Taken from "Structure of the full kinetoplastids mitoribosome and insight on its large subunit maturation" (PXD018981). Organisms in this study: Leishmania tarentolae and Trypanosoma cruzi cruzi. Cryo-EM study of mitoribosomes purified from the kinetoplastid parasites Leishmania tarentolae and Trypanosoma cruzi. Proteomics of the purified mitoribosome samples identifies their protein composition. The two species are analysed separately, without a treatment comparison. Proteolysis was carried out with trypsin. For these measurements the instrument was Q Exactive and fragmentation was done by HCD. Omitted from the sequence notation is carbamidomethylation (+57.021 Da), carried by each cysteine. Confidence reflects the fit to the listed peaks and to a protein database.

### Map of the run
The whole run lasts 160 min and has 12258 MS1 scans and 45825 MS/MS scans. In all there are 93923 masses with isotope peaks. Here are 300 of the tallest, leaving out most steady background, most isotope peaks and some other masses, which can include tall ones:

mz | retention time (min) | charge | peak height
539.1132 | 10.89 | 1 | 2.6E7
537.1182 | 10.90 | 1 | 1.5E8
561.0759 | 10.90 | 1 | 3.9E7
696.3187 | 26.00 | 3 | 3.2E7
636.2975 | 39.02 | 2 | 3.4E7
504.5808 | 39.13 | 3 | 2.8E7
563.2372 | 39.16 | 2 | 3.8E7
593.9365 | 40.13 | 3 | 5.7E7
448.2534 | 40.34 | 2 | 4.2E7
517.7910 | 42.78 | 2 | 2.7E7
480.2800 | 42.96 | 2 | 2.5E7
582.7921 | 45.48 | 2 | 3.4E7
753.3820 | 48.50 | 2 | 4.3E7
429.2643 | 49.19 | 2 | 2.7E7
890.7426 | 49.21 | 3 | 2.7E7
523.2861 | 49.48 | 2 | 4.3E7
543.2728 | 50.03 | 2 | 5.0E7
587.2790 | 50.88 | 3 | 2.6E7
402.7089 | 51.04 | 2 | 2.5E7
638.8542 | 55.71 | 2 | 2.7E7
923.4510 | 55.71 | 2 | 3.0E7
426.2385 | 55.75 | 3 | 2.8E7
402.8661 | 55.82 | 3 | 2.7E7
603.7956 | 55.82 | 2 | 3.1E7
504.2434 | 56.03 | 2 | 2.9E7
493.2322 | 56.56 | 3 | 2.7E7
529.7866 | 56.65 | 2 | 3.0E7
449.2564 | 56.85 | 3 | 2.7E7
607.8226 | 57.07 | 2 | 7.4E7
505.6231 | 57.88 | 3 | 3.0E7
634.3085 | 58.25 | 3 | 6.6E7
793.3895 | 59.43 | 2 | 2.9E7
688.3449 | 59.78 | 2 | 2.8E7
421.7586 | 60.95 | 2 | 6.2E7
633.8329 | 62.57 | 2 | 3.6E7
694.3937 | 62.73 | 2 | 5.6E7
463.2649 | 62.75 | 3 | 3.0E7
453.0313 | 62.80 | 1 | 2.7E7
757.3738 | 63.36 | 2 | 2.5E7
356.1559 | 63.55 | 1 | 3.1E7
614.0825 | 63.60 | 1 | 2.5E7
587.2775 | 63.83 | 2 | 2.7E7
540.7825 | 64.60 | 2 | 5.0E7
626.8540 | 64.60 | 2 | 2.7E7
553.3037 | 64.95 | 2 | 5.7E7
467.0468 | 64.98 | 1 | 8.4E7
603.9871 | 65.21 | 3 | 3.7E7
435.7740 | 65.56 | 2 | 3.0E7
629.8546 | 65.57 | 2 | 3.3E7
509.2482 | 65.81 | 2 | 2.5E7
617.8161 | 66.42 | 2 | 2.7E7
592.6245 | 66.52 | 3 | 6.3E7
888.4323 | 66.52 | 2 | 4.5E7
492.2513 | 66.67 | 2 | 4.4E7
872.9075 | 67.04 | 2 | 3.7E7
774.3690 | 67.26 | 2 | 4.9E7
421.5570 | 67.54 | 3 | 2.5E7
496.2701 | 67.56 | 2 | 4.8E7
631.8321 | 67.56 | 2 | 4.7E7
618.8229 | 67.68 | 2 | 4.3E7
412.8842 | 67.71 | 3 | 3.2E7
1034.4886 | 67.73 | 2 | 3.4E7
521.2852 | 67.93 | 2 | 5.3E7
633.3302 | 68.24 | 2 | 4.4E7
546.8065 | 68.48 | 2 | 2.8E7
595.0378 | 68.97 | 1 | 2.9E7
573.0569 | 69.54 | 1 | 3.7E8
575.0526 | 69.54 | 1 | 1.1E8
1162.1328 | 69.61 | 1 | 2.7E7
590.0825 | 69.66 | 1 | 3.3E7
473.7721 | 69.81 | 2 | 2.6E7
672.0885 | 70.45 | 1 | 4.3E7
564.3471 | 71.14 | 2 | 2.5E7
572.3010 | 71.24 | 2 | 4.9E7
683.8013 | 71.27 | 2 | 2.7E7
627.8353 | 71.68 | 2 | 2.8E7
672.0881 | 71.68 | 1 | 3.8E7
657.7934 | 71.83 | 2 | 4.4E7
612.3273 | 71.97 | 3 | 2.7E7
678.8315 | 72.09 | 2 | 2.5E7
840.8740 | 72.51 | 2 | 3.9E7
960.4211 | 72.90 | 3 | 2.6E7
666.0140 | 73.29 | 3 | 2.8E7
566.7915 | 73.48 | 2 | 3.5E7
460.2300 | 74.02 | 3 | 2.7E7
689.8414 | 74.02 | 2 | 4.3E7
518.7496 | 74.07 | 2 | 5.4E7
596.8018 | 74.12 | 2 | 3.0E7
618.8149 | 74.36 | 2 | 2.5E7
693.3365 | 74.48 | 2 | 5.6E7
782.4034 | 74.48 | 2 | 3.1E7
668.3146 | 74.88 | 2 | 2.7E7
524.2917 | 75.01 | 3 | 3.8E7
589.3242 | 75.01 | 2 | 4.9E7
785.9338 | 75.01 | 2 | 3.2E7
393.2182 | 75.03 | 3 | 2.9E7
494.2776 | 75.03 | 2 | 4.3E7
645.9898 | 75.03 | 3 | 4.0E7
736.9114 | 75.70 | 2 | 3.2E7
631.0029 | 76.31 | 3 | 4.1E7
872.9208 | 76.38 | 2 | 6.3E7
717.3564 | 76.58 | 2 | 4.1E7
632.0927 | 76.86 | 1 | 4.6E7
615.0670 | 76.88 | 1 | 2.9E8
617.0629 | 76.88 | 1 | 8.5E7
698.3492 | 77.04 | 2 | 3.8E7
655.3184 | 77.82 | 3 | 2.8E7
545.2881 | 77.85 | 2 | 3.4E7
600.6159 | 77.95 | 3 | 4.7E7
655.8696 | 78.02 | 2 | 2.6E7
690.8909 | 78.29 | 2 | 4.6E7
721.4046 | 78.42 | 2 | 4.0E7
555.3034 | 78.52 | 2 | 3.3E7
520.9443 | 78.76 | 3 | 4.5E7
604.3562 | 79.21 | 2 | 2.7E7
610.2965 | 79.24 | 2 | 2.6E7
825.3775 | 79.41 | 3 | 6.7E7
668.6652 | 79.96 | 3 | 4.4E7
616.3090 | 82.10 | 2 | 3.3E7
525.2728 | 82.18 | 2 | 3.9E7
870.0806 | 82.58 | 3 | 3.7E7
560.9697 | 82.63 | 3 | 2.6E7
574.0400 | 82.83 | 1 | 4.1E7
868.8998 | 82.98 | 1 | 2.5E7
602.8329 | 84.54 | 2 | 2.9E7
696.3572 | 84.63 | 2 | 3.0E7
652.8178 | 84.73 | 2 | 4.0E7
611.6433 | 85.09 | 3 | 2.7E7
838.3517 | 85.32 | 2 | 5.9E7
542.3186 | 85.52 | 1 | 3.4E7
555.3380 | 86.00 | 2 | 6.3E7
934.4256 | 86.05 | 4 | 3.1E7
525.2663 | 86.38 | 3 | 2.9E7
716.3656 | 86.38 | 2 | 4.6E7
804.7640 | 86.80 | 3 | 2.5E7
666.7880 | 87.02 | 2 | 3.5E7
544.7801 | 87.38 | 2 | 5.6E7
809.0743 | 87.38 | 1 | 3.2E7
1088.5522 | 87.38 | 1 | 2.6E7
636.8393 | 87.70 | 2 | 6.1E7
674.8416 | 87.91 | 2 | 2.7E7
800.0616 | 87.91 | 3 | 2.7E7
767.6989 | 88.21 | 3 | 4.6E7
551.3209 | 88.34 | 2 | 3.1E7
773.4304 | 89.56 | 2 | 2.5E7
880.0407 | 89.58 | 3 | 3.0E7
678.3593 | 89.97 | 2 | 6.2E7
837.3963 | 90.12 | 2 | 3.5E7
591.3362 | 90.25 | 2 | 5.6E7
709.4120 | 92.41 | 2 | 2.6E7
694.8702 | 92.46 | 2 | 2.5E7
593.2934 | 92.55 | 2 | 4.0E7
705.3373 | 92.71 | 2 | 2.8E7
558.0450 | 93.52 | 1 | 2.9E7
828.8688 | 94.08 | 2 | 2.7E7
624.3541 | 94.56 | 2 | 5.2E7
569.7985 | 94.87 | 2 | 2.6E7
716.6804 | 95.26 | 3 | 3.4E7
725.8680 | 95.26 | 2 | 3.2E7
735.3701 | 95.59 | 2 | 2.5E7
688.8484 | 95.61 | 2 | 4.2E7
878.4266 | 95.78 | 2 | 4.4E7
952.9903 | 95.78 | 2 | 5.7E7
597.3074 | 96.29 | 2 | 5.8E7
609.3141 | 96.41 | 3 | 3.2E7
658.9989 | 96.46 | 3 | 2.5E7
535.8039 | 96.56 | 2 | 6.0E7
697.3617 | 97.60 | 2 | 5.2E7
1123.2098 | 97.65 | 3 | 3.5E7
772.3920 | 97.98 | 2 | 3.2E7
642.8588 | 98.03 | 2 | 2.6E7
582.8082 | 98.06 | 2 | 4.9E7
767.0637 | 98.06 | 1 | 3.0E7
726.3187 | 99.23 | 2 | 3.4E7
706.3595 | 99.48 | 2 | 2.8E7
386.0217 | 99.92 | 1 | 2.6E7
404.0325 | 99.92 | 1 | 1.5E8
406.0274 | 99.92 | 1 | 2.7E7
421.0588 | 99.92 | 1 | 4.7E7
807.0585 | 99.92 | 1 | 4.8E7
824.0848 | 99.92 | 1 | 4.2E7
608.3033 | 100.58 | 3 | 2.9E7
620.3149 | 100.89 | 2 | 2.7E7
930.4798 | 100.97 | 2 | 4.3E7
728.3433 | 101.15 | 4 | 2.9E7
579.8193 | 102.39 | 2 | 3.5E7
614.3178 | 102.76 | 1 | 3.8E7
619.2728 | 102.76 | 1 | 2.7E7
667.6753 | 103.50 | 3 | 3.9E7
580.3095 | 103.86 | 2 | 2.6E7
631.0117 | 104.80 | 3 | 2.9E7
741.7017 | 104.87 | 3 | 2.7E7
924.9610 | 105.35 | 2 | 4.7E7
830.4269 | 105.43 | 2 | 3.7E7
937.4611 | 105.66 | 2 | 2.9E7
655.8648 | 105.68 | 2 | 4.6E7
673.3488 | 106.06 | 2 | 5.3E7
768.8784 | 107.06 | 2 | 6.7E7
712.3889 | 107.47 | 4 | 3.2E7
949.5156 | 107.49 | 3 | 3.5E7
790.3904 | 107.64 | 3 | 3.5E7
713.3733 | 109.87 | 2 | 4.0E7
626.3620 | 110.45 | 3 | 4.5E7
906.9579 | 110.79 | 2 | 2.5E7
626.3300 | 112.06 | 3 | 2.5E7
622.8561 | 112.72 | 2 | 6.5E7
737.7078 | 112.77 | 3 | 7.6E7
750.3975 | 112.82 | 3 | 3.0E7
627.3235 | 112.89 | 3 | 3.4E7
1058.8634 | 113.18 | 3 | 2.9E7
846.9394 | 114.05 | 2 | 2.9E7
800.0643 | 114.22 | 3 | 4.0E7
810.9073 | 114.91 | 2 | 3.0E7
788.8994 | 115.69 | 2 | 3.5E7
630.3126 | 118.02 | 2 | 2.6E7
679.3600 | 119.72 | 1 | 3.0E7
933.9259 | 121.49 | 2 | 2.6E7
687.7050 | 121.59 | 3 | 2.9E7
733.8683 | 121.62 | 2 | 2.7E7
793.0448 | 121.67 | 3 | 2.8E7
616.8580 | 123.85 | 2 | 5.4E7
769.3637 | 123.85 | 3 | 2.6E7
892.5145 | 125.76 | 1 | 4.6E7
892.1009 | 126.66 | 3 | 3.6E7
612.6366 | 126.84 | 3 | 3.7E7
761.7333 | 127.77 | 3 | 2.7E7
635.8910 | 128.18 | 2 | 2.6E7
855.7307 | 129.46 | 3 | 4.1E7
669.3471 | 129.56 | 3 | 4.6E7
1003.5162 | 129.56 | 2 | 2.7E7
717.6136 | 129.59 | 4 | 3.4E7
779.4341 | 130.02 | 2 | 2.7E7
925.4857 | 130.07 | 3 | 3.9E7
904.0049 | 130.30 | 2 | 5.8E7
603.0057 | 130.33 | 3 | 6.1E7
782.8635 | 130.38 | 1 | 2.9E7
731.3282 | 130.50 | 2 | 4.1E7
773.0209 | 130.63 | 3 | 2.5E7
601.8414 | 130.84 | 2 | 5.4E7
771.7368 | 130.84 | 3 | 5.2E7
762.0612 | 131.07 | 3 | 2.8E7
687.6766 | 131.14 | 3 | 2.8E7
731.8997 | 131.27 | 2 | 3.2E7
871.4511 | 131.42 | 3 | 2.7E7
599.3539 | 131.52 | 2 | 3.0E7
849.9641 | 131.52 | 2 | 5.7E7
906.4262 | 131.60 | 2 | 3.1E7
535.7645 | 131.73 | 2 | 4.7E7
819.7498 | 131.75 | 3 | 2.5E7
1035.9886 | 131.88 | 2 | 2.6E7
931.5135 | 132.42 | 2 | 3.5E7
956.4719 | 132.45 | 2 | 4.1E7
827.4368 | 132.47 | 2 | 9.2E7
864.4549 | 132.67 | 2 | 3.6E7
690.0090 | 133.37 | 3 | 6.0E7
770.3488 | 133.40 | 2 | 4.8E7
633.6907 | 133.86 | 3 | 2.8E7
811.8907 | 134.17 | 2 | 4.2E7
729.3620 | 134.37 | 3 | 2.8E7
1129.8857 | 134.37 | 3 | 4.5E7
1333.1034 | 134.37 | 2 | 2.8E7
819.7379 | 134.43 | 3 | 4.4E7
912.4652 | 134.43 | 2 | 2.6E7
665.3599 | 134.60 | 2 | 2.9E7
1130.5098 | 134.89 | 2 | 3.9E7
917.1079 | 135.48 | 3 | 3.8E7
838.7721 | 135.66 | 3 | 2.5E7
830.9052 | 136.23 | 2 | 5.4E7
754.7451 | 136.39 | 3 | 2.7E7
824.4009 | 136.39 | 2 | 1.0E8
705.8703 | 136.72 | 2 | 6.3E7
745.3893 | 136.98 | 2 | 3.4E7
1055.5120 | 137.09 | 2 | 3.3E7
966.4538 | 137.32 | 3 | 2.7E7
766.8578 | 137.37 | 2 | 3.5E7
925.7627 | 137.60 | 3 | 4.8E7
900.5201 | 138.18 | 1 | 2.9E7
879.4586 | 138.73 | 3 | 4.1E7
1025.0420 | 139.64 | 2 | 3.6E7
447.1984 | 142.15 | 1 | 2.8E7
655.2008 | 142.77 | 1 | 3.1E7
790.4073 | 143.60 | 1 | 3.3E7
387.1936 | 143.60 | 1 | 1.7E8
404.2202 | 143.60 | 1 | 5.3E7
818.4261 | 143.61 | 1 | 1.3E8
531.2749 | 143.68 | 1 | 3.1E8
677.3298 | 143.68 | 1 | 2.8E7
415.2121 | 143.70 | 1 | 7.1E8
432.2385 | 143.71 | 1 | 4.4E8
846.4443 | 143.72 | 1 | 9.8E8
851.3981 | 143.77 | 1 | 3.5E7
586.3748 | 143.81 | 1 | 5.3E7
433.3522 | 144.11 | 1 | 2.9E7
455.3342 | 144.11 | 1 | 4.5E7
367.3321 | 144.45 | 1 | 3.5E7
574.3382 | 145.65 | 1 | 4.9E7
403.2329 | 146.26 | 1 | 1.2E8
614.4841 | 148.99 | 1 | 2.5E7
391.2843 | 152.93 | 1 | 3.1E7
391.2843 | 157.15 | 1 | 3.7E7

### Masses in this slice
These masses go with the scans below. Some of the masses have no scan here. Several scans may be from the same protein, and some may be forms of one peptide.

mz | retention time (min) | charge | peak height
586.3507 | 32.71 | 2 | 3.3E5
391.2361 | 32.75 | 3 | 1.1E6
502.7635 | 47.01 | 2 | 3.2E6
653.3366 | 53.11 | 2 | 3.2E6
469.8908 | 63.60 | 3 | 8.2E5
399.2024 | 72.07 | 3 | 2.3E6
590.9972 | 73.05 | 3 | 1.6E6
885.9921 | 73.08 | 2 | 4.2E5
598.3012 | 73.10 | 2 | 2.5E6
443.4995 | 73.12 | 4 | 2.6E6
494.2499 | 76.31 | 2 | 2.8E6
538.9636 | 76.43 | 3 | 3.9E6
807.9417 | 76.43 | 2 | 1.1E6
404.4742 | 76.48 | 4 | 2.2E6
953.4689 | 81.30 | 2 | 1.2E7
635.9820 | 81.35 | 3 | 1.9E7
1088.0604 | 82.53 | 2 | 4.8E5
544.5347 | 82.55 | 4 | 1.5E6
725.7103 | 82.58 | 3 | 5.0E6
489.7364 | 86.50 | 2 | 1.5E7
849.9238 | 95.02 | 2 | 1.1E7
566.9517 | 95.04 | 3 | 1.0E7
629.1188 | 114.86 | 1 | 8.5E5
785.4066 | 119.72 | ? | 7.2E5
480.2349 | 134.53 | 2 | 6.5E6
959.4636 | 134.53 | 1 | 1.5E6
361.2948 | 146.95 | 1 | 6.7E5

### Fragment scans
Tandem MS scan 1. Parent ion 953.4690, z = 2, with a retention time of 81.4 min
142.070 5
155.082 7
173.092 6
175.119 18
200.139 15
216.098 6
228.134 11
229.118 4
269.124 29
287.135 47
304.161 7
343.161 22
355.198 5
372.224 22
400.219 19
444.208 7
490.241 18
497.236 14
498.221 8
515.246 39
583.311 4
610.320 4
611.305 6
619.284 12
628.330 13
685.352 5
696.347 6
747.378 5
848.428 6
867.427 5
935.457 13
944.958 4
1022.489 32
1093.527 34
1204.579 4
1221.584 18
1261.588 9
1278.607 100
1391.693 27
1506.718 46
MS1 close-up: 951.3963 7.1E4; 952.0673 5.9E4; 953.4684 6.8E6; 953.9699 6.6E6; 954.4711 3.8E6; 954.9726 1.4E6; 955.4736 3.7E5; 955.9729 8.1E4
Proposed peptide: ATNIDIGQASSTKEWER
Est. probability: 0.99
Interpreted peaks:
m/z 155.082: b2-H2O
m/z 173.092: b2
m/z 175.119: y1
m/z 200.139: internal NI-CO
m/z 216.098: internal TN
m/z 228.134: internal NI
m/z 229.118: internal ID
m/z 269.124: b3-H2O
m/z 287.135: b3
m/z 304.161: y2
m/z 343.161: internal NID
m/z 372.224: a4
m/z 400.219: b4
m/z 444.208: internal TNID
m/z 490.241: y3
m/z 497.236: b5-H2O
m/z 498.221: b5-NH3
m/z 515.246: b5
m/z 610.320: b6-H2O
m/z 619.284: y4
m/z 628.330: b6
m/z 685.352: b7
m/z 696.347: y12^2
m/z 747.378: y5
m/z 848.428: y6
m/z 867.427: y15^2
m/z 935.457: y7
m/z 944.958: parent-NH3^2
m/z 1022.489: y8
m/z 1093.527: y9
m/z 1221.584: y10
m/z 1261.588: y11-NH3
m/z 1278.607: y11
m/z 1391.693: y12
m/z 1506.718: y13

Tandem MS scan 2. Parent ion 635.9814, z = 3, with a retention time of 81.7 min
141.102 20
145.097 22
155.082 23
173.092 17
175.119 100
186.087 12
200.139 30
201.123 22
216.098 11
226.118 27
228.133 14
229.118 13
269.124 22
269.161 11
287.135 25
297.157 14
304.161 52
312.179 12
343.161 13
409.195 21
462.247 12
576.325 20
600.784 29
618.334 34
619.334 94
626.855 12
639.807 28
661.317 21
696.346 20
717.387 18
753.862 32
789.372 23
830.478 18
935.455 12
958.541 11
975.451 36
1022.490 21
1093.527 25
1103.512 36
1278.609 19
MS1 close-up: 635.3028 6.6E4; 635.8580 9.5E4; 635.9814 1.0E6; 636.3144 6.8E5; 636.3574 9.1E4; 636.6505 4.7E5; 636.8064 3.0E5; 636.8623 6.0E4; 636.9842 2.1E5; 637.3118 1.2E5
The same neutral mass as scan 1, in a different charge state and at about the same time. Recurring here: that scan's b3, y1, y2, y7, y8, y9, y11 and y12^2.
Proposed peptide: ATNIDIGQASSTKEWER
Est. probability: 0.98
Interpreted peaks:
m/z 145.097: a2
m/z 155.082: b2-H2O
m/z 173.092: b2
m/z 175.119: y1
m/z 186.087: internal GQ
m/z 200.139: internal NI-CO
m/z 201.123: internal ID-CO
m/z 216.098: internal TN
m/z 228.133: internal NI
m/z 229.118: internal ID
m/z 269.124: b3-H2O
m/z 287.135: b3
m/z 304.161: y2
m/z 343.161: internal NID
m/z 639.807: y11^2
m/z 696.346: y12^2
m/z 753.862: y13^2
m/z 935.455: y7
m/z 1022.490: y8
m/z 1093.527: y9
m/z 1278.609: y11

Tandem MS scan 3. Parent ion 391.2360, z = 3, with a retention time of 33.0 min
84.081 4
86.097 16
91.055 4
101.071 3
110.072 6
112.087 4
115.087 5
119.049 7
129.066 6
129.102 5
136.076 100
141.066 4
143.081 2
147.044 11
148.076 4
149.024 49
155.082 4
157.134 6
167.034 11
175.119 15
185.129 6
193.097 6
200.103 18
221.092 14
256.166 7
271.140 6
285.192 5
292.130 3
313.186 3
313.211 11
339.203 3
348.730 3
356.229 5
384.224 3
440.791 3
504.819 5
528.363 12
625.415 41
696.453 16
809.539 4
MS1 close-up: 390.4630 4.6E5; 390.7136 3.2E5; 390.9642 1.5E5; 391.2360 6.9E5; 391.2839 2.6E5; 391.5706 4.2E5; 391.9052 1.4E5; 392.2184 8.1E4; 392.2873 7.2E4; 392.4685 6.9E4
Proposed peptide: YGAALAPPKKR
Est. probability: 0.99
Interpreted peaks:
m/z 84.081: immonium K-NH3
m/z 86.097: immonium L/I
m/z 101.071: internal GA-CO
m/z 112.087: immonium R-NH3
m/z 115.087: internal AA-CO
m/z 129.066: internal GA
m/z 136.076: immonium Y
m/z 143.081: internal AA
m/z 157.134: internal AL-CO
m/z 175.119: y1
m/z 185.129: internal AL
m/z 193.097: a2
m/z 200.103: internal GAA
m/z 221.092: b2
m/z 256.166: internal AAL
m/z 292.130: b3
m/z 313.186: internal GAAL
m/z 313.211: y5^2
m/z 348.730: y6^2
m/z 440.791: y8^2
m/z 504.819: y10^2
m/z 528.363: y4
m/z 625.415: y5
m/z 696.453: y6
m/z 809.539: y7

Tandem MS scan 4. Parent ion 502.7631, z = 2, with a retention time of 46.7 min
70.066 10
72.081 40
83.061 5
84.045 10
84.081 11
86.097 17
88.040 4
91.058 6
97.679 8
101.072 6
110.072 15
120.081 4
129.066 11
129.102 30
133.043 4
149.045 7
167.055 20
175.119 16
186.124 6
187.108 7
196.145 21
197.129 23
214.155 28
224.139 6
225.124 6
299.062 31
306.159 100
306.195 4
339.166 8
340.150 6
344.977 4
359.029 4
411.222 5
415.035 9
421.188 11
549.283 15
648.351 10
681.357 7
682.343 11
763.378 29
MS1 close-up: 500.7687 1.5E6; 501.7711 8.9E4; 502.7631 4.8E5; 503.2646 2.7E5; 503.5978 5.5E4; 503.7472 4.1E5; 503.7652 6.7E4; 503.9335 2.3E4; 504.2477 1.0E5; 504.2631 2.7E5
Proposed peptide: QIDVKDMR
Est. probability: 0.99
Interpreted peaks:
m/z 72.081: immonium V
m/z 84.045: immonium Q-NH3
m/z 84.081: immonium K-NH3
m/z 86.097: immonium L/I
m/z 88.040: immonium D
m/z 101.072: a1
m/z 175.119: y1
m/z 214.155: a2
m/z 224.139: b2-H2O
m/z 225.124: b2-NH3
m/z 306.159: y2
m/z 339.166: b3-H2O
m/z 340.150: b3-NH3
m/z 421.188: y3
m/z 549.283: y4
m/z 648.351: y5
m/z 681.357: b6-H2O
m/z 682.343: b6-NH3
m/z 763.378: y6

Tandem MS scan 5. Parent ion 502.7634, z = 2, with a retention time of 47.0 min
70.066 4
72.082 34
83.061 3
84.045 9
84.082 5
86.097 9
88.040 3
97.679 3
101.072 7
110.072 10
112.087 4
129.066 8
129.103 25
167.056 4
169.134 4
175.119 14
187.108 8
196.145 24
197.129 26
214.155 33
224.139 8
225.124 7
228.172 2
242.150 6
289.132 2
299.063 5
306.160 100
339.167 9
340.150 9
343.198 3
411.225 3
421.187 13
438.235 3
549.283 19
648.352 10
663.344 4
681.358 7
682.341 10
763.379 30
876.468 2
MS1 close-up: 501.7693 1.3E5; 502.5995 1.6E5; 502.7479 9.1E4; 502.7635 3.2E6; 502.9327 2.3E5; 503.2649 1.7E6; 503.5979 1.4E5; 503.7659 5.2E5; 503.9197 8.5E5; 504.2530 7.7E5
Same precursor as scan 4 and at about the same time. The peaks in common include that scan's y1, y2, y3, y4, y5 and y6.
Proposed peptide: QIDVKDMR
Est. probability: 0.99
Interpreted peaks:
m/z 72.082: immonium V
m/z 84.045: immonium Q-NH3
m/z 84.082: immonium K-NH3
m/z 86.097: immonium L/I
m/z 88.040: immonium D
m/z 101.072: a1
m/z 112.087: immonium R-NH3
m/z 175.119: y1
m/z 214.155: a2
m/z 224.139: b2-H2O
m/z 225.124: b2-NH3
m/z 228.172: internal VK
m/z 242.150: b2
m/z 289.132: y2-NH3
m/z 306.160: y2
m/z 339.167: b3-H2O
m/z 340.150: b3-NH3
m/z 343.198: internal DVK
m/z 421.187: y3
m/z 438.235: b4-H2O
m/z 549.283: y4
m/z 648.352: y5
m/z 681.358: b6-H2O
m/z 682.341: b6-NH3
m/z 763.379: y6
m/z 876.468: y7

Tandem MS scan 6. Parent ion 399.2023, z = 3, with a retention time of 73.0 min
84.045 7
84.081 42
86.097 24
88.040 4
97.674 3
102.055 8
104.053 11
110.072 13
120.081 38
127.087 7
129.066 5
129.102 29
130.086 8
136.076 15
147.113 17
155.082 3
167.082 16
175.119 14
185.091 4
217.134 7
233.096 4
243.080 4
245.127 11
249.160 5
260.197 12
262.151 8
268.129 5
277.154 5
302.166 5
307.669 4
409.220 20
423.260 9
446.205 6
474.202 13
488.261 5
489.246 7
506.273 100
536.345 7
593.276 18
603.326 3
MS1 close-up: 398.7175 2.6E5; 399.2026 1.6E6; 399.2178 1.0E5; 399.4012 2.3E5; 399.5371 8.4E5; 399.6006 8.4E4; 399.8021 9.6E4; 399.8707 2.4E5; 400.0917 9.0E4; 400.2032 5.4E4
Proposed peptide: FKEMGPPFSR
Est. probability: 0.99
Interpreted peaks:
m/z 84.045: immonium E-H2O
m/z 84.081: immonium K-NH3
m/z 102.055: immonium E
m/z 104.053: immonium M
m/z 120.081: immonium F
m/z 127.087: internal GP-CO
m/z 155.082: internal GP
m/z 175.119: y1
m/z 245.127: y2-NH3
m/z 262.151: y2
m/z 302.166: y5^2
m/z 409.220: y3
m/z 446.205: internal KEMG
m/z 488.261: y4-H2O
m/z 489.246: y4-NH3
m/z 506.273: y4
m/z 593.276: b5
m/z 603.326: y5

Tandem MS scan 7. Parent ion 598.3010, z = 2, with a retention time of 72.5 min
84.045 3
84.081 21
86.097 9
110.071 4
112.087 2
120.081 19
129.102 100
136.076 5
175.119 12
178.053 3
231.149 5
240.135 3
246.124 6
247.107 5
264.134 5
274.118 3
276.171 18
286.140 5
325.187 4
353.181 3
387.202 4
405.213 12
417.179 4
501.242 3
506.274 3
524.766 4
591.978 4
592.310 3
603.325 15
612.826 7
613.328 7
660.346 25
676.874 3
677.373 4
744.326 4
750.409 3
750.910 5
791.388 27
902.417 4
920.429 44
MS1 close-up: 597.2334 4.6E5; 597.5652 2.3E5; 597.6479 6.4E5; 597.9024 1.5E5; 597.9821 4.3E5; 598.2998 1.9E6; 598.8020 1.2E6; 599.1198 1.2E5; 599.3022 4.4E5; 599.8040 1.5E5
The same neutral mass as scan 6, at another charge and at about the same time. Recurring here: scan 6's y1, y4 and y5.
Proposed peptide: FKEMGPPFSR
Est. probability: 0.99
Interpreted peaks:
m/z 84.045: immonium E-H2O
m/z 84.081: immonium K-NH3
m/z 112.087: immonium R-NH3
m/z 120.081: immonium F
m/z 175.119: y1
m/z 276.171: b2
m/z 387.202: b3-H2O
m/z 405.213: b3
m/z 506.274: y4
m/z 524.766: y9^2
m/z 603.325: y5
m/z 660.346: y6
m/z 791.388: y7
m/z 902.417: y8-H2O
m/z 920.429: y8

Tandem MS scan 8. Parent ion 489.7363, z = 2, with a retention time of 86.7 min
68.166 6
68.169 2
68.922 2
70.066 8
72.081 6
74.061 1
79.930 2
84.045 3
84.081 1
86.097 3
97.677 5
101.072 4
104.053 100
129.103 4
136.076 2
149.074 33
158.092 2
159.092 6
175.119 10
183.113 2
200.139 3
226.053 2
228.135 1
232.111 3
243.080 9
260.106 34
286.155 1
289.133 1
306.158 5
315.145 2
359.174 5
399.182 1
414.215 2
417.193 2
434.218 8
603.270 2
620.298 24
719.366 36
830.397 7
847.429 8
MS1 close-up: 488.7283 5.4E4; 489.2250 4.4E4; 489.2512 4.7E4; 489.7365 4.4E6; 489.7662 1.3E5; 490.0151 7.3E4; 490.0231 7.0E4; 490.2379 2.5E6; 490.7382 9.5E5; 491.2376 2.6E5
Proposed peptide: MQVWQMR
Est. probability: 0.99
Interpreted peaks:
m/z 72.081: immonium V
m/z 84.045: immonium Q-NH3
m/z 101.072: immonium Q
m/z 104.053: immonium M
m/z 158.092: y1-NH3
m/z 159.092: immonium W
m/z 175.119: y1
m/z 200.139: internal QV-CO
m/z 228.135: internal QV
m/z 232.111: a2
m/z 243.080: b2-NH3
m/z 260.106: b2
m/z 286.155: internal VW
m/z 289.133: y2-NH3
m/z 306.158: y2
m/z 315.145: internal WQ
m/z 359.174: b3
m/z 414.215: internal QVW
m/z 417.193: y3-NH3
m/z 434.218: y3
m/z 603.270: y4-NH3
m/z 620.298: y4
m/z 719.366: y5
m/z 830.397: y6-NH3
m/z 847.429: y6

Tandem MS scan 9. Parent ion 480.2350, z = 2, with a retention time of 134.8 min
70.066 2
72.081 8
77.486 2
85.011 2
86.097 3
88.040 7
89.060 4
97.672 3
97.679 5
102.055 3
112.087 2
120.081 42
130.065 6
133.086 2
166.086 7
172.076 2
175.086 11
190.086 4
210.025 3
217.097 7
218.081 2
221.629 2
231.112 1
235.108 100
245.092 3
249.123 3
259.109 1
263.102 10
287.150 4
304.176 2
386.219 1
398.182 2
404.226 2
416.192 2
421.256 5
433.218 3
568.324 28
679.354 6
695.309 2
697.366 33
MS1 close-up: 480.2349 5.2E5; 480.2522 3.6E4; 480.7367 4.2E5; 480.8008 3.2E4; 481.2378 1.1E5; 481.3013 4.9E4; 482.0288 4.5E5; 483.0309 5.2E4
Proposed peptide: DFEFRVF
Est. probability: 0.99
Interpreted peaks:
m/z 72.081: immonium V
m/z 88.040: a1
m/z 102.055: immonium E
m/z 112.087: immonium R-NH3
m/z 120.081: immonium F
m/z 166.086: y1
m/z 235.108: a2
m/z 245.092: b2-H2O
m/z 263.102: b2
m/z 304.176: internal FR
m/z 404.226: y3-NH3
m/z 421.256: y3
m/z 433.218: internal EFR
m/z 568.324: y4
m/z 679.354: y5-H2O
m/z 695.309: b5
m/z 697.366: y5

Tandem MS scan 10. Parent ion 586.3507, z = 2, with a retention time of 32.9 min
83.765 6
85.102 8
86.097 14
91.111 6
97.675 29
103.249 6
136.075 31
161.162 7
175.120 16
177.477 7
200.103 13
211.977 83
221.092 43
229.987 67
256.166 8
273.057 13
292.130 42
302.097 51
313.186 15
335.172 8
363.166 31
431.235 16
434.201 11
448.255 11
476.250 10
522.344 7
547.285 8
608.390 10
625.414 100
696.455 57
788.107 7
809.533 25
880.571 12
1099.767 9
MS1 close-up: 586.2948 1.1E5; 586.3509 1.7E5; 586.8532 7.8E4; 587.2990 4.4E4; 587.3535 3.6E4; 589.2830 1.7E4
Same neutral mass as scan 3, at another charge and at about the same time. Recurring here: that scan's b2, b3, y1, y5, y6 and y7.
Proposed peptide: YGAALAPPKKR
Est. probability: 0.99
Interpreted peaks:
m/z 86.097: immonium L/I
m/z 136.075: immonium Y
m/z 175.120: y1
m/z 200.103: internal GAA
m/z 221.092: b2
m/z 256.166: internal AAL
m/z 292.130: b3
m/z 313.186: internal GAAL
m/z 335.172: a4
m/z 363.166: b4
m/z 448.255: a5
m/z 476.250: b5
m/z 547.285: b6
m/z 608.390: y5-NH3
m/z 625.414: y5
m/z 696.455: y6
m/z 809.533: y7
m/z 880.571: y8

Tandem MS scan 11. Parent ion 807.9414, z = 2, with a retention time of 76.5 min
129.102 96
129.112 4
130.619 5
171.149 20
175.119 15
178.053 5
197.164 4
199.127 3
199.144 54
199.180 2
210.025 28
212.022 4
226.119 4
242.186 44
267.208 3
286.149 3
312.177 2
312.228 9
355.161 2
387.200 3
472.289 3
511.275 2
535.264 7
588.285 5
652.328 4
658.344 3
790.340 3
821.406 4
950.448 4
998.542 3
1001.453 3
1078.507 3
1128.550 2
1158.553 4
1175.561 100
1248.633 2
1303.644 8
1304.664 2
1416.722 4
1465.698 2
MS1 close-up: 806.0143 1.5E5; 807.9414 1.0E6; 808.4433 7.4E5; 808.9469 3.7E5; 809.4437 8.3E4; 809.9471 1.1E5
Proposed peptide: VVLKPQEYFAQHR
Est. probability: 0.99
Interpreted peaks:
m/z 129.112: immonium R
m/z 171.149: a2
m/z 175.119: y1
m/z 199.144: b2
m/z 226.119: internal PQ
m/z 242.186: internal LK
m/z 312.177: y2
m/z 312.228: b3
m/z 355.161: internal PQE
m/z 511.275: y4
m/z 588.285: y9^2
m/z 652.328: y10^2
m/z 658.344: y5
m/z 821.406: y6
m/z 950.448: y7
m/z 1078.507: y8
m/z 1175.561: y9
m/z 1303.644: y10
m/z 1416.722: y11

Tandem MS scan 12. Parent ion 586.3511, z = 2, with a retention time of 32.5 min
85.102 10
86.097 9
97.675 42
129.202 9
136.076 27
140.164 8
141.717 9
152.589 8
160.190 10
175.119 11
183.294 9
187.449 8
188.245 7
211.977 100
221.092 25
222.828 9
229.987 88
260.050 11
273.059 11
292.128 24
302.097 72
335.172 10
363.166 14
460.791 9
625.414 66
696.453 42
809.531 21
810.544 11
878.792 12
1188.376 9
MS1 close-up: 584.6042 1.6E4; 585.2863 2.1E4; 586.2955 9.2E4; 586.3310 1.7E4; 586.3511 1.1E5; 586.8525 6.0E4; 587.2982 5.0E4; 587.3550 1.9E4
The same precursor as scan 10 and at about the same time. The peaks in common include scan 10's b2, b3, b4, y1, y5, y6 and y7.
Proposed peptide: YGAALAPPKKR
Est. probability: 0.99
Interpreted peaks:
m/z 86.097: immonium L/I
m/z 136.076: immonium Y
m/z 175.119: y1
m/z 221.092: b2
m/z 292.128: b3
m/z 335.172: a4
m/z 363.166: b4
m/z 625.414: y5
m/z 696.453: y6
m/z 809.531: y7

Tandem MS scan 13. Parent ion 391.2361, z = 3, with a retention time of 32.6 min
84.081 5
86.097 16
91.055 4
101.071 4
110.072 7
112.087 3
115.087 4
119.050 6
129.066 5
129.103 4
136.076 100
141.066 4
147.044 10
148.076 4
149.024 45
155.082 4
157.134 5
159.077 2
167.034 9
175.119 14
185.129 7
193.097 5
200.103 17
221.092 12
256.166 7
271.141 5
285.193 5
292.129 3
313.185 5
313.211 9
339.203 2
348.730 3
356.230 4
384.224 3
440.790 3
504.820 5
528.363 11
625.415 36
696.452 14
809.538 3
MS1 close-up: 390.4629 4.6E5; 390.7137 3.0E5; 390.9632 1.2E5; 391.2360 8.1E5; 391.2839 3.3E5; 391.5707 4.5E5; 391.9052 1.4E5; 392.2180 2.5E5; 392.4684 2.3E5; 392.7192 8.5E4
Same precursor as scan 3 and at about the same time. The peaks in common include scan 3's y4, y5, y5^2, y6, y6^2, y7, y8^2 and y10^2.
Proposed peptide: YGAALAPPKKR
Est. probability: 0.99
Interpreted peaks:
m/z 84.081: immonium K-NH3
m/z 86.097: immonium L/I
m/z 101.071: internal GA-CO
m/z 112.087: immonium R-NH3
m/z 129.066: internal GA
m/z 136.076: immonium Y
m/z 157.134: internal AL-CO
m/z 175.119: y1
m/z 185.129: internal AL
m/z 193.097: a2
m/z 200.103: internal GAA
m/z 221.092: b2
m/z 256.166: internal AAL
m/z 292.129: b3
m/z 313.185: internal GAAL
m/z 313.211: y5^2
m/z 348.730: y6^2
m/z 440.790: y8^2
m/z 504.820: y10^2
m/z 528.363: y4
m/z 625.415: y5
m/z 696.452: y6
m/z 809.538: y7

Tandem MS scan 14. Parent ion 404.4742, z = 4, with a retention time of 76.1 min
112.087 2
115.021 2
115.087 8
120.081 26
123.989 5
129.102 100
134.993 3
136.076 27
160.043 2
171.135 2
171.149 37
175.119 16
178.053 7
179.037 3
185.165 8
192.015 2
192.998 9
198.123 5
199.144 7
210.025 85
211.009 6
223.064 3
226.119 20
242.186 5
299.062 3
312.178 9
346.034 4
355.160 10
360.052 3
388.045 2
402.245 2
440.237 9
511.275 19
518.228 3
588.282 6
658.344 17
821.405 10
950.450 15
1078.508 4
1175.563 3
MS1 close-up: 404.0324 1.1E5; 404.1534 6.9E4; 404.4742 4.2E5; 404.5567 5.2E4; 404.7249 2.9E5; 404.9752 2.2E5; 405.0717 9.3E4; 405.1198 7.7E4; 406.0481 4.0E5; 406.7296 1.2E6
Same neutral mass as scan 11, at another charge and at about the same time. The peaks in common include that scan's y2, y4, y5, y6, y7, y8, y9 and y9^2.
Proposed peptide: VVLKPQEYFAQHR
Est. probability: 0.99
Interpreted peaks:
m/z 112.087: immonium R-NH3
m/z 120.081: immonium F
m/z 136.076: immonium Y
m/z 171.149: a2
m/z 175.119: y1
m/z 198.123: internal PQ-CO
m/z 199.144: b2
m/z 226.119: internal PQ
m/z 242.186: internal LK
m/z 312.178: y2
m/z 355.160: internal PQE
m/z 440.237: y3
m/z 511.275: y4
m/z 518.228: internal PQEY
m/z 588.282: y9^2
m/z 658.344: y5
m/z 821.405: y6
m/z 950.450: y7
m/z 1078.508: y8
m/z 1175.563: y9

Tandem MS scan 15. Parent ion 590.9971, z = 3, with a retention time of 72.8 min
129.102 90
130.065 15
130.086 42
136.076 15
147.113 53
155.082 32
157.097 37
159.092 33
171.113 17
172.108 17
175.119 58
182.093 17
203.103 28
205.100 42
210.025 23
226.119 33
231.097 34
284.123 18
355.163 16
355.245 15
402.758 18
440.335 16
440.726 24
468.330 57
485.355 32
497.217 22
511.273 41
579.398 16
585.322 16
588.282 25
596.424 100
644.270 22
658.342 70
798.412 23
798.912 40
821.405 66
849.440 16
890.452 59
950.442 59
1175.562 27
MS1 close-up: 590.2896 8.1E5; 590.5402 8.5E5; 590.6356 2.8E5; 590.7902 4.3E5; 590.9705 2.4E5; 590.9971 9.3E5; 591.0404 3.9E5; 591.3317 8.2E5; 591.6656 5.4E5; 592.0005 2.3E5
Relative to scan 11, the neutral mass is about 156.10 Da heavier. The peaks in common include that scan's y1, y4, y5, y6, y7, y9 and y9^2. Moved by the same mass: scan 11's b2 to 355.245 (b3 here), b3 to 468.330 (b4 here).
Proposed peptide: RVVLKPQEYFAQHR
Est. probability: 0.99
Interpreted peaks:
m/z 136.076: immonium Y
m/z 175.119: y1
m/z 226.119: internal PQ
m/z 355.163: internal PQE
m/z 355.245: b3
m/z 402.758: b7-NH3^2
m/z 440.335: a4
m/z 468.330: b4
m/z 511.273: y4
m/z 579.398: b5-NH3
m/z 585.322: parent-NH3^3
m/z 588.282: y9^2
m/z 596.424: b5
m/z 658.342: y5
m/z 821.405: y6
m/z 950.442: y7
m/z 1175.562: y9

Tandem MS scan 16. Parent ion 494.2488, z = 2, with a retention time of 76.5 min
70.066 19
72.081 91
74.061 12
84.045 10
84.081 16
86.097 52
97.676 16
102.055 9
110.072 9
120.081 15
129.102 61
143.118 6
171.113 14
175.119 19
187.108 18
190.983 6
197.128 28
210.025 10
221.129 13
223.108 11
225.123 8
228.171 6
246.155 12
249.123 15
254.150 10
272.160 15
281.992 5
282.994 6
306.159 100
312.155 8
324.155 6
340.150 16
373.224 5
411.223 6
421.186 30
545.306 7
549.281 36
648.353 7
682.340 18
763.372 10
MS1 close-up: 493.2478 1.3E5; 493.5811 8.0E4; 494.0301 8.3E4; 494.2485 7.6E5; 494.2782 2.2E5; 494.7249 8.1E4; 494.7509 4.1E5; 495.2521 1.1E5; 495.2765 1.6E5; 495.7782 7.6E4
Compared with scan 4, the neutral mass is about 17.03 Da lighter. Recurring here: scan 4's y1, y2, y3, y4, y5 and y6.
Proposed peptide: [Gln->pyro-Glu]-QIDVKDMR
Est. probability: 0.99
Interpreted peaks:
m/z 72.081: immonium V
m/z 84.045: a1
m/z 84.081: immonium K-NH3
m/z 86.097: immonium L/I
m/z 175.119: y1
m/z 197.128: a2
m/z 225.123: b2
m/z 228.171: internal VK
m/z 306.159: y2
m/z 312.155: a3
m/z 340.150: b3
m/z 421.186: y3
m/z 549.281: y4
m/z 648.353: y5
m/z 682.340: b6
m/z 763.372: y6

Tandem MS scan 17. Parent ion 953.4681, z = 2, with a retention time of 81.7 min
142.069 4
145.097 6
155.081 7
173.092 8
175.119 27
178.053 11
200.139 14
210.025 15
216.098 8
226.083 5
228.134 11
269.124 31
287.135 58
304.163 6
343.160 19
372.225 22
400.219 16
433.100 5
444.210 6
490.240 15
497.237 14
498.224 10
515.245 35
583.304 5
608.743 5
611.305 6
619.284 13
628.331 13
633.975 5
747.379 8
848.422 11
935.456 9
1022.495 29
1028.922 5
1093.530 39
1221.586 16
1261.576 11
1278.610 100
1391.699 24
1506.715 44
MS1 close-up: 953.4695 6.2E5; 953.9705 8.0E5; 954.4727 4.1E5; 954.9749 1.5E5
The same neutral mass as scan 2, at another charge and at about the same time. The peaks in common include scan 2's b2, b3, y1, y2, y7, y8, y9 and y11.
Proposed peptide: ATNIDIGQASSTKEWER
Est. probability: 0.99
Interpreted peaks:
m/z 145.097: a2
m/z 155.081: b2-H2O
m/z 173.092: b2
m/z 175.119: y1
m/z 200.139: internal NI-CO
m/z 216.098: internal TN
m/z 228.134: internal NI
m/z 269.124: b3-H2O
m/z 287.135: b3
m/z 304.163: y2
m/z 343.160: internal NID
m/z 372.225: a4
m/z 400.219: b4
m/z 444.210: internal TNID
m/z 490.240: y3
m/z 497.237: b5-H2O
m/z 498.224: b5-NH3
m/z 515.245: b5
m/z 611.305: y10^2
m/z 619.284: y4
m/z 628.331: b6
m/z 747.379: y5
m/z 848.422: y6
m/z 935.456: y7
m/z 1022.495: y8
m/z 1093.530: y9
m/z 1221.586: y10
m/z 1261.576: y11-NH3
m/z 1278.610: y11
m/z 1391.699: y12
m/z 1506.715: y13

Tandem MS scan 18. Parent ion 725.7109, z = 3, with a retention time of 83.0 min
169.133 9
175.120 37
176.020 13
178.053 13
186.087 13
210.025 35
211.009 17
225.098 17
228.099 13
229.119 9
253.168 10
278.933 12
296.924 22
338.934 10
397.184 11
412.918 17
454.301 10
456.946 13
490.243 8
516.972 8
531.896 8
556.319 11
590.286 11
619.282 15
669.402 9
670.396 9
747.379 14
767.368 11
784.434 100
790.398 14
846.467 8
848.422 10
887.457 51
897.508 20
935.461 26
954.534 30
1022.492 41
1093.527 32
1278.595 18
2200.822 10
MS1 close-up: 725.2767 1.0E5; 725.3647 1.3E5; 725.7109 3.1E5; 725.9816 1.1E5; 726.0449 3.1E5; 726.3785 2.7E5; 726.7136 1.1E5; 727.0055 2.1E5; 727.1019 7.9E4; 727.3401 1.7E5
Relative to scan 1, the neutral mass is about 269.19 Da heavier. The peaks in common include scan 1's y3, y4, y5, y6, y7, y8, y9 and y11. Moved by the same mass: scan 1's b3 to 556.319 (b5 here), b4 to 669.402 (b6 here), b5 to 784.434 (b7 here), b6 to 897.508 (b8 here), b7 to 954.534 (b9 here).
Proposed peptide: LRATNIDIGQASSTKEWER
Est. probability: 0.99
Interpreted peaks:
m/z 175.120: y1
m/z 186.087: internal GQ
m/z 229.119: internal ID
m/z 253.168: b2-NH3
m/z 490.243: y3
m/z 556.319: b5
m/z 619.282: y4
m/z 669.402: b6
m/z 747.379: y5
m/z 784.434: b7
m/z 848.422: y6
m/z 897.508: b8
m/z 935.461: y7
m/z 954.534: b9
m/z 1022.492: y8
m/z 1093.527: y9
m/z 1278.595: y11

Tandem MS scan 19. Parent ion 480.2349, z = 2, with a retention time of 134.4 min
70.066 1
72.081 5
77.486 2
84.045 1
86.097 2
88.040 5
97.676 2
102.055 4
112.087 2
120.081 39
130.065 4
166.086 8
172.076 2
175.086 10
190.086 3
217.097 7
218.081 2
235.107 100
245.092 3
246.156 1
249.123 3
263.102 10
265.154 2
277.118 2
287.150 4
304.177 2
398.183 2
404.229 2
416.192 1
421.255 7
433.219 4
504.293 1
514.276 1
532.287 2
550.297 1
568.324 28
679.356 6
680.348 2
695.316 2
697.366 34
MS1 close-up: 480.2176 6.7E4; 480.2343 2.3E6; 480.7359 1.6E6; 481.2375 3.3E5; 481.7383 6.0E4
Same precursor as scan 9 and at about the same time. Shared peaks include scan 9's b2, b5, y1, y3, y4 and y5.
Proposed peptide: DFEFRVF
Est. probability: 0.99
Interpreted peaks:
m/z 72.081: immonium V
m/z 84.045: immonium E-H2O
m/z 88.040: a1
m/z 102.055: immonium E
m/z 112.087: immonium R-NH3
m/z 120.081: immonium F
m/z 166.086: y1
m/z 235.107: a2
m/z 245.092: b2-H2O
m/z 249.123: internal FE-CO
m/z 263.102: b2
m/z 265.154: y2
m/z 277.118: internal FE
m/z 304.177: internal FR
m/z 404.229: y3-NH3
m/z 421.255: y3
m/z 433.219: internal EFR
m/z 532.287: internal EFRV
m/z 568.324: y4
m/z 679.356: y5-H2O
m/z 695.316: b5
m/z 697.366: y5

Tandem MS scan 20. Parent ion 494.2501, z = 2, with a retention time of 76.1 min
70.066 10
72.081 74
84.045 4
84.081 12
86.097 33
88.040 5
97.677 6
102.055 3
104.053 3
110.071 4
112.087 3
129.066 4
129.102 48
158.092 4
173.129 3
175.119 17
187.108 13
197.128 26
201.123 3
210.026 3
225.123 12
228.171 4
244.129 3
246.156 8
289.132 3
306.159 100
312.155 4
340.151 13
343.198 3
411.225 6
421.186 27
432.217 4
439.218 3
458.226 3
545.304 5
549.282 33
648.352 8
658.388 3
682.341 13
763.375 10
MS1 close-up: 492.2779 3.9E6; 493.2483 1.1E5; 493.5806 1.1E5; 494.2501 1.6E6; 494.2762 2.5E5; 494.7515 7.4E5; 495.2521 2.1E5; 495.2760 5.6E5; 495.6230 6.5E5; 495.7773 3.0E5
The same precursor as scan 16 and at about the same time. Recurring here: that scan's b3, b6, y1, y2, y3, y4, y5 and y6.
Proposed peptide: [Gln->pyro-Glu]-QIDVKDMR
Est. probability: 0.99
Interpreted peaks:
m/z 72.081: immonium V
m/z 84.045: a1
m/z 84.081: immonium K-NH3
m/z 86.097: immonium L/I
m/z 88.040: immonium D
m/z 104.053: immonium M
m/z 112.087: immonium R-NH3
m/z 158.092: y1-NH3
m/z 175.119: y1
m/z 197.128: a2
m/z 225.123: b2
m/z 228.171: internal VK
m/z 244.129: internal KD
m/z 289.132: y2-NH3
m/z 306.159: y2
m/z 312.155: a3
m/z 340.151: b3
m/z 343.198: internal DVK
m/z 411.225: a4
m/z 421.186: y3
m/z 439.218: b4
m/z 458.226: internal DVKD
m/z 549.282: y4
m/z 648.352: y5
m/z 682.341: b6
m/z 763.375: y6

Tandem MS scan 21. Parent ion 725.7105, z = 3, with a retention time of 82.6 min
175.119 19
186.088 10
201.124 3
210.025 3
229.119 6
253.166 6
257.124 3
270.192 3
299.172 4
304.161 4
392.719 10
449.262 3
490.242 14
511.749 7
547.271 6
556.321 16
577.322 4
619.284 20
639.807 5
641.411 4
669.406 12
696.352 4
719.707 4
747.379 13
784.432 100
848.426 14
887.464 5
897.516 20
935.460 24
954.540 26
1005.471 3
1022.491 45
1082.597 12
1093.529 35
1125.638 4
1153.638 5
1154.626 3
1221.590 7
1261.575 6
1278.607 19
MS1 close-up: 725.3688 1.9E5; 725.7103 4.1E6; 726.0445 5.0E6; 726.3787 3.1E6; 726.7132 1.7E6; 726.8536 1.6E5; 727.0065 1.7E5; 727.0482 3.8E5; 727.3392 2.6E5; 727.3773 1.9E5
The same precursor as scan 18 and at about the same time. The peaks in common include scan 18's y3, y4, y5, y6, y7, y8, y9 and y11.
Proposed peptide: LRATNIDIGQASSTKEWER
Est. probability: 0.99
Interpreted peaks:
m/z 175.119: y1
m/z 186.088: internal GQ
m/z 201.124: internal ID-CO
m/z 229.119: internal ID
m/z 253.166: b2-NH3
m/z 257.124: internal GQA
m/z 270.192: b2
m/z 299.172: internal IGQ
m/z 304.161: y2
m/z 392.719: b7^2
m/z 449.262: b8^2
m/z 490.242: y3
m/z 511.749: y8^2
m/z 547.271: y9^2
m/z 556.321: b5
m/z 577.322: b11^2
m/z 619.284: y4
m/z 639.807: y11^2
m/z 641.411: a6
m/z 669.406: b6
m/z 696.352: y12^2
m/z 719.707: parent-H2O^3
m/z 747.379: y5
m/z 784.432: b7
m/z 848.426: y6
m/z 897.516: b8
m/z 935.460: y7
m/z 954.540: b9
m/z 1005.471: y8-NH3
m/z 1022.491: y8
m/z 1082.597: b10
m/z 1093.529: y9
m/z 1125.638: a11
m/z 1153.638: b11
m/z 1221.590: y10
m/z 1261.575: y11-NH3
m/z 1278.607: y11

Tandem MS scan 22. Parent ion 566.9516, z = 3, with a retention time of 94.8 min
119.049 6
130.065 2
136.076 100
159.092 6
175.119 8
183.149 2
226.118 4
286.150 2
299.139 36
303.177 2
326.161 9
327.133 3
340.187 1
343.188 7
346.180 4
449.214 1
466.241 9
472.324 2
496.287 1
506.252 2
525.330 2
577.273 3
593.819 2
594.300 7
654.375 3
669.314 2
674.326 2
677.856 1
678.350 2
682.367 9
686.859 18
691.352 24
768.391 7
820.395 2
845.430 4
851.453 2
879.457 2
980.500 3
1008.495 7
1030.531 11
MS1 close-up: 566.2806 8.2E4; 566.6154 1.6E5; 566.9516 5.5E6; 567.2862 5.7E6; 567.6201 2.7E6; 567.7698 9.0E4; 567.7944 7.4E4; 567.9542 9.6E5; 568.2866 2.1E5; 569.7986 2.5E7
Proposed peptide: YYWRPIEPQYQR
Est. probability: 0.99
Interpreted peaks:
m/z 136.076: immonium Y
m/z 159.092: immonium W
m/z 175.119: y1
m/z 226.118: internal PQ
m/z 286.150: y2-NH3
m/z 299.139: a2
m/z 303.177: y2
m/z 327.133: b2
m/z 340.187: internal PIE
m/z 343.188: internal WR
m/z 346.180: y5^2
m/z 449.214: y3-NH3
m/z 466.241: y3
m/z 496.287: internal RPIE
m/z 506.252: internal YWR
m/z 577.273: y4-NH3
m/z 593.819: y9^2
m/z 594.300: y4
m/z 669.314: b4
m/z 674.326: y5-NH3
m/z 677.856: y10-H2O^2
m/z 678.350: y10-NH3^2
m/z 686.859: y10^2
m/z 691.352: y5
m/z 768.391: y11^2
m/z 820.395: y6
m/z 851.453: a6
m/z 879.457: b6
m/z 980.500: a7
m/z 1008.495: b7
m/z 1030.531: y8

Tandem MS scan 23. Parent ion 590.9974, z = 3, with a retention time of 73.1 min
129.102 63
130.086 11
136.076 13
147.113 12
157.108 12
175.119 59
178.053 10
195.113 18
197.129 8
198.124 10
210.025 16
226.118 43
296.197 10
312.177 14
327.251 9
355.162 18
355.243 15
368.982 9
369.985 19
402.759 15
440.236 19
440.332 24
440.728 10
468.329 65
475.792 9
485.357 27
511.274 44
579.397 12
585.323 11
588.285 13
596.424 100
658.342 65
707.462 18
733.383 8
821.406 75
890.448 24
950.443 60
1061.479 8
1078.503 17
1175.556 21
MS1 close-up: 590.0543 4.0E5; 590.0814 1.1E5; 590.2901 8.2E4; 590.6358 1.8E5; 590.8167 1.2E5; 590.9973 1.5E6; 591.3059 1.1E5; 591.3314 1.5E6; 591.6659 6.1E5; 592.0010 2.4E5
Same precursor as scan 15 and at about the same time. Shared peaks include scan 15's b5, y1, y4, y5, y6, y7, y9 and y9^2.
Proposed peptide: RVVLKPQEYFAQHR
Est. probability: 0.99
Interpreted peaks:
m/z 136.076: immonium Y
m/z 157.108: y1-H2O
m/z 175.119: y1
m/z 198.124: internal PQ-CO
m/z 226.118: internal PQ
m/z 312.177: y2
m/z 327.251: a3
m/z 355.162: internal PQE
m/z 355.243: b3
m/z 402.759: b7-NH3^2
m/z 440.236: y3
m/z 440.332: a4
m/z 468.329: b4
m/z 475.792: b8^2
m/z 511.274: y4
m/z 579.397: b5-NH3
m/z 585.323: parent-NH3^3
m/z 588.285: y9^2
m/z 596.424: b5
m/z 658.342: y5
m/z 821.406: y6
m/z 950.443: y7
m/z 1061.479: y8-NH3
m/z 1078.503: y8
m/z 1175.556: y9

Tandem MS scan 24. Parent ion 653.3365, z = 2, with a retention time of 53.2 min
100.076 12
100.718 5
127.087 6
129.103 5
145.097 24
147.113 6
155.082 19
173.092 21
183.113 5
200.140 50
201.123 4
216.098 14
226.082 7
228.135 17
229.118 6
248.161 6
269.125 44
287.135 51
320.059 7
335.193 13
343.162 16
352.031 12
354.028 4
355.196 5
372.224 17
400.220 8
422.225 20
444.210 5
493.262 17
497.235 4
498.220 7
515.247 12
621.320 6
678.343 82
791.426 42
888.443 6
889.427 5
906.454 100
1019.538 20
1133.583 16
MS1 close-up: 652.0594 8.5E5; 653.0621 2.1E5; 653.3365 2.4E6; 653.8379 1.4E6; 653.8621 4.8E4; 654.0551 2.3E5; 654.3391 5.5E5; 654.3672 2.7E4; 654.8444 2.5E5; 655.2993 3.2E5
Relative to scan 17, the neutral mass is about 600.26 Da lighter. Recurring here: scan 17's b2, b3, b4 and b5. Moved by the same mass: that scan's y5 to 147.113 (y1 here), y6 to 248.161 (y2 here), y7 to 335.193 (y3 here), y8 to 422.225 (y4 here), y9 to 493.262 (y5 here).
Proposed peptide: ATNIDIGQASSTK
Est. probability: 0.99
Interpreted peaks:
m/z 129.103: y1-H2O
m/z 145.097: a2
m/z 147.113: y1
m/z 155.082: b2-H2O
m/z 173.092: b2
m/z 200.140: internal NI-CO
m/z 201.123: internal ID-CO
m/z 216.098: internal TN
m/z 228.135: internal NI
m/z 229.118: internal ID
m/z 248.161: y2
m/z 269.125: b3-H2O
m/z 287.135: b3
m/z 335.193: y3
m/z 343.162: internal NID
m/z 372.224: a4
m/z 400.220: b4
m/z 422.225: y4
m/z 444.210: internal TNID
m/z 493.262: y5
m/z 497.235: b5-H2O
m/z 498.220: b5-NH3
m/z 515.247: b5
m/z 621.320: y6
m/z 678.343: y7
m/z 791.426: y8
m/z 888.443: y9-H2O
m/z 889.427: y9-NH3
m/z 906.454: y9
m/z 1019.538: y10
m/z 1133.583: y11

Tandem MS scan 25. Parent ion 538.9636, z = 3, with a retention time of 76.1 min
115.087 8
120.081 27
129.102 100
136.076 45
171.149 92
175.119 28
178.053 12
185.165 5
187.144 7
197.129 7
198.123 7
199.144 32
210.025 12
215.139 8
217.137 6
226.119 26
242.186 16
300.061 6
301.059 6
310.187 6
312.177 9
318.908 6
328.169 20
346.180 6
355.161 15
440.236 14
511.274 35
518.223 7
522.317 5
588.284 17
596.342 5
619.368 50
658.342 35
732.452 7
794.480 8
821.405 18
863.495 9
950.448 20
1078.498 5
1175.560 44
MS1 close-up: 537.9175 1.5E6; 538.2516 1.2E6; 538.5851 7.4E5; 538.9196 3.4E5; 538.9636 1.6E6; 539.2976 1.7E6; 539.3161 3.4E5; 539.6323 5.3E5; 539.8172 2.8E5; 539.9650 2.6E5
Same neutral mass as scan 11, in a different charge state and at about the same time. Recurring here: that scan's y2, y4, y5, y6, y7, y8, y9 and y9^2.
Proposed peptide: VVLKPQEYFAQHR
Est. probability: 0.99
Interpreted peaks:
m/z 120.081: immonium F
m/z 136.076: immonium Y
m/z 171.149: a2
m/z 175.119: y1
m/z 198.123: internal PQ-CO
m/z 199.144: b2
m/z 226.119: internal PQ
m/z 242.186: internal LK
m/z 312.177: y2
m/z 355.161: internal PQE
m/z 440.236: y3
m/z 511.274: y4
m/z 518.223: internal PQEY
m/z 588.284: y9^2
m/z 658.342: y5
m/z 794.480: b7
m/z 821.405: y6
m/z 950.448: y7
m/z 1078.498: y8
m/z 1175.560: y9

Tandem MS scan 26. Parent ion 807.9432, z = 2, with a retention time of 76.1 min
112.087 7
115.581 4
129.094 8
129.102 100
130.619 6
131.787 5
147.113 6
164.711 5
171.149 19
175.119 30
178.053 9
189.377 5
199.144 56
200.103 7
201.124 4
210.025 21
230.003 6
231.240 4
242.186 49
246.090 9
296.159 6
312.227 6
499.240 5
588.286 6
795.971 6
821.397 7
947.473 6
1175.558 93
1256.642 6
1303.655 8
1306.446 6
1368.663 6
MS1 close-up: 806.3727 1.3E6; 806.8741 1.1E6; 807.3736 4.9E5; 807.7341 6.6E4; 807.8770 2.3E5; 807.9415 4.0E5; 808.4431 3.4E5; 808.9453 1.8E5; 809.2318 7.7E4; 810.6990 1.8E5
The same neutral mass as scan 25, in a different charge state and at about the same time. The peaks in common include that scan's b2, y1, y9 and y9^2.
Proposed peptide: VVLKPQEYFAQHR
Est. probability: 0.90
Interpreted peaks:
m/z 112.087: immonium R-NH3
m/z 171.149: a2
m/z 175.119: y1
m/z 199.144: b2
m/z 200.103: internal AQ
m/z 242.186: internal LK
m/z 312.227: b3
m/z 588.286: y9^2
m/z 1175.558: y9
m/z 1303.655: y10

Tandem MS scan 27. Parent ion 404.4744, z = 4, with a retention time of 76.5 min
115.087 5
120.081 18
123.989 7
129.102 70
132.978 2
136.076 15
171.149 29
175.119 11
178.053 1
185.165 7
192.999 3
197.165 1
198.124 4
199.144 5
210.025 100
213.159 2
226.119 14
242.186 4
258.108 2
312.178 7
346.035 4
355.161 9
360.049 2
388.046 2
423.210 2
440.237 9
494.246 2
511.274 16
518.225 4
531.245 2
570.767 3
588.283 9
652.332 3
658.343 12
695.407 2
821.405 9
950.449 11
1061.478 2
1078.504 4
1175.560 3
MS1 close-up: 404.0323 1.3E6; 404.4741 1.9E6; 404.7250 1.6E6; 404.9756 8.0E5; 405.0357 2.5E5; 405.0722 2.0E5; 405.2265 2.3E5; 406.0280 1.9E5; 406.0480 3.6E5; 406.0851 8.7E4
The same neutral mass as scan 11, at another charge and at about the same time. Shared peaks include scan 11's y4, y5, y6, y7, y8, y9, y9^2 and y10^2.
Proposed peptide: VVLKPQEYFAQHR
Est. probability: 0.99
Interpreted peaks:
m/z 120.081: immonium F
m/z 136.076: immonium Y
m/z 171.149: a2
m/z 175.119: y1
m/z 185.165: internal VL-CO
m/z 198.124: internal PQ-CO
m/z 199.144: b2
m/z 213.159: internal VL
m/z 226.119: internal PQ
m/z 242.186: internal LK
m/z 258.108: internal QE
m/z 312.178: y2
m/z 355.161: internal PQE
m/z 423.210: y3-NH3
m/z 440.237: y3
m/z 494.246: y4-NH3
m/z 511.274: y4
m/z 518.225: internal PQEY
m/z 531.245: y8-NH3^2
m/z 588.283: y9^2
m/z 652.332: y10^2
m/z 658.343: y5
m/z 821.405: y6
m/z 950.449: y7
m/z 1061.478: y8-NH3
m/z 1078.504: y8
m/z 1175.560: y9

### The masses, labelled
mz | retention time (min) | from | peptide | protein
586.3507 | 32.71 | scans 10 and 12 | YGAALAPPKKR | Uncharacterized protein (A0A640KF63)
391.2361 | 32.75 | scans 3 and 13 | YGAALAPPKKR | Uncharacterized protein (A0A640KF63)
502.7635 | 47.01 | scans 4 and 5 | QIDVKDMR | Uncharacterized protein (A0A640KF63)
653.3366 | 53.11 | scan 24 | ATNIDIGQASSTK | Uncharacterized protein (A0A640KF63)
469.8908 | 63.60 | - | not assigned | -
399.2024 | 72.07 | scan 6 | FKEMGPPFSR | Uncharacterized protein (A0A640KF63)
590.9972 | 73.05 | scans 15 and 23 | RVVLKPQEYFAQHR | Uncharacterized protein (A0A640KF63)
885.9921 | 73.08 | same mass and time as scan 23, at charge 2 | RVVLKPQEYFAQHR | Uncharacterized protein (A0A640KF63)
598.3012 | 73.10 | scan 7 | FKEMGPPFSR | Uncharacterized protein (A0A640KF63)
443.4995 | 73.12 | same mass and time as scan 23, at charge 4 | RVVLKPQEYFAQHR | Uncharacterized protein (A0A640KF63)
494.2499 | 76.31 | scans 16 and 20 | [Gln->pyro-Glu]-QIDVKDMR | Uncharacterized protein (A0A640KF63)
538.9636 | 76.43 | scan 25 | VVLKPQEYFAQHR | Uncharacterized protein (A0A640KF63)
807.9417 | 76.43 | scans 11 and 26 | VVLKPQEYFAQHR | Uncharacterized protein (A0A640KF63)
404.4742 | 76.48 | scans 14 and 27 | VVLKPQEYFAQHR | Uncharacterized protein (A0A640KF63)
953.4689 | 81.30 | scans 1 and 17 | ATNIDIGQASSTKEWER | Uncharacterized protein (A0A640KF63)
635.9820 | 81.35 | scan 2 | ATNIDIGQASSTKEWER | Uncharacterized protein (A0A640KF63)
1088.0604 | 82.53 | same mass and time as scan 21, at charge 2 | LRATNIDIGQASSTKEWER | Uncharacterized protein (A0A640KF63)
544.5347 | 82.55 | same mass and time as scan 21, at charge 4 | LRATNIDIGQASSTKEWER | Uncharacterized protein (A0A640KF63)
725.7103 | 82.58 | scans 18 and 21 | LRATNIDIGQASSTKEWER | Uncharacterized protein (A0A640KF63)
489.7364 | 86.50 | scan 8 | MQVWQMR | Uncharacterized protein (A0A640KF63)
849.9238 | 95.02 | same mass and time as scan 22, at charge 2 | YYWRPIEPQYQR | Uncharacterized protein (A0A640KF63)
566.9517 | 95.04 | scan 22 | YYWRPIEPQYQR | Uncharacterized protein (A0A640KF63)
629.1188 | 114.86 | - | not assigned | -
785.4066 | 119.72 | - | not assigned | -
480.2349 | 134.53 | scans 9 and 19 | DFEFRVF | Uncharacterized protein (A0A640KF63)
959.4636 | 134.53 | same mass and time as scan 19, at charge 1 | DFEFRVF | Uncharacterized protein (A0A640KF63)
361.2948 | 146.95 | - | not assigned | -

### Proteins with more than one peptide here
- Scans 1, 2, 3, 4, 5, 6, 7, 8, 9, 10, 11, 12, 13, 14, 15, 16, 17, 18, 19, 20, 21, 22, 23, 24, 25, 26 and 27: 11 peptides of Uncharacterized protein (LtaPh_2101100, A0A640KF63). These scans cover residues 23-53, 70-89, 110-128 and 134-151 of its 151 residues.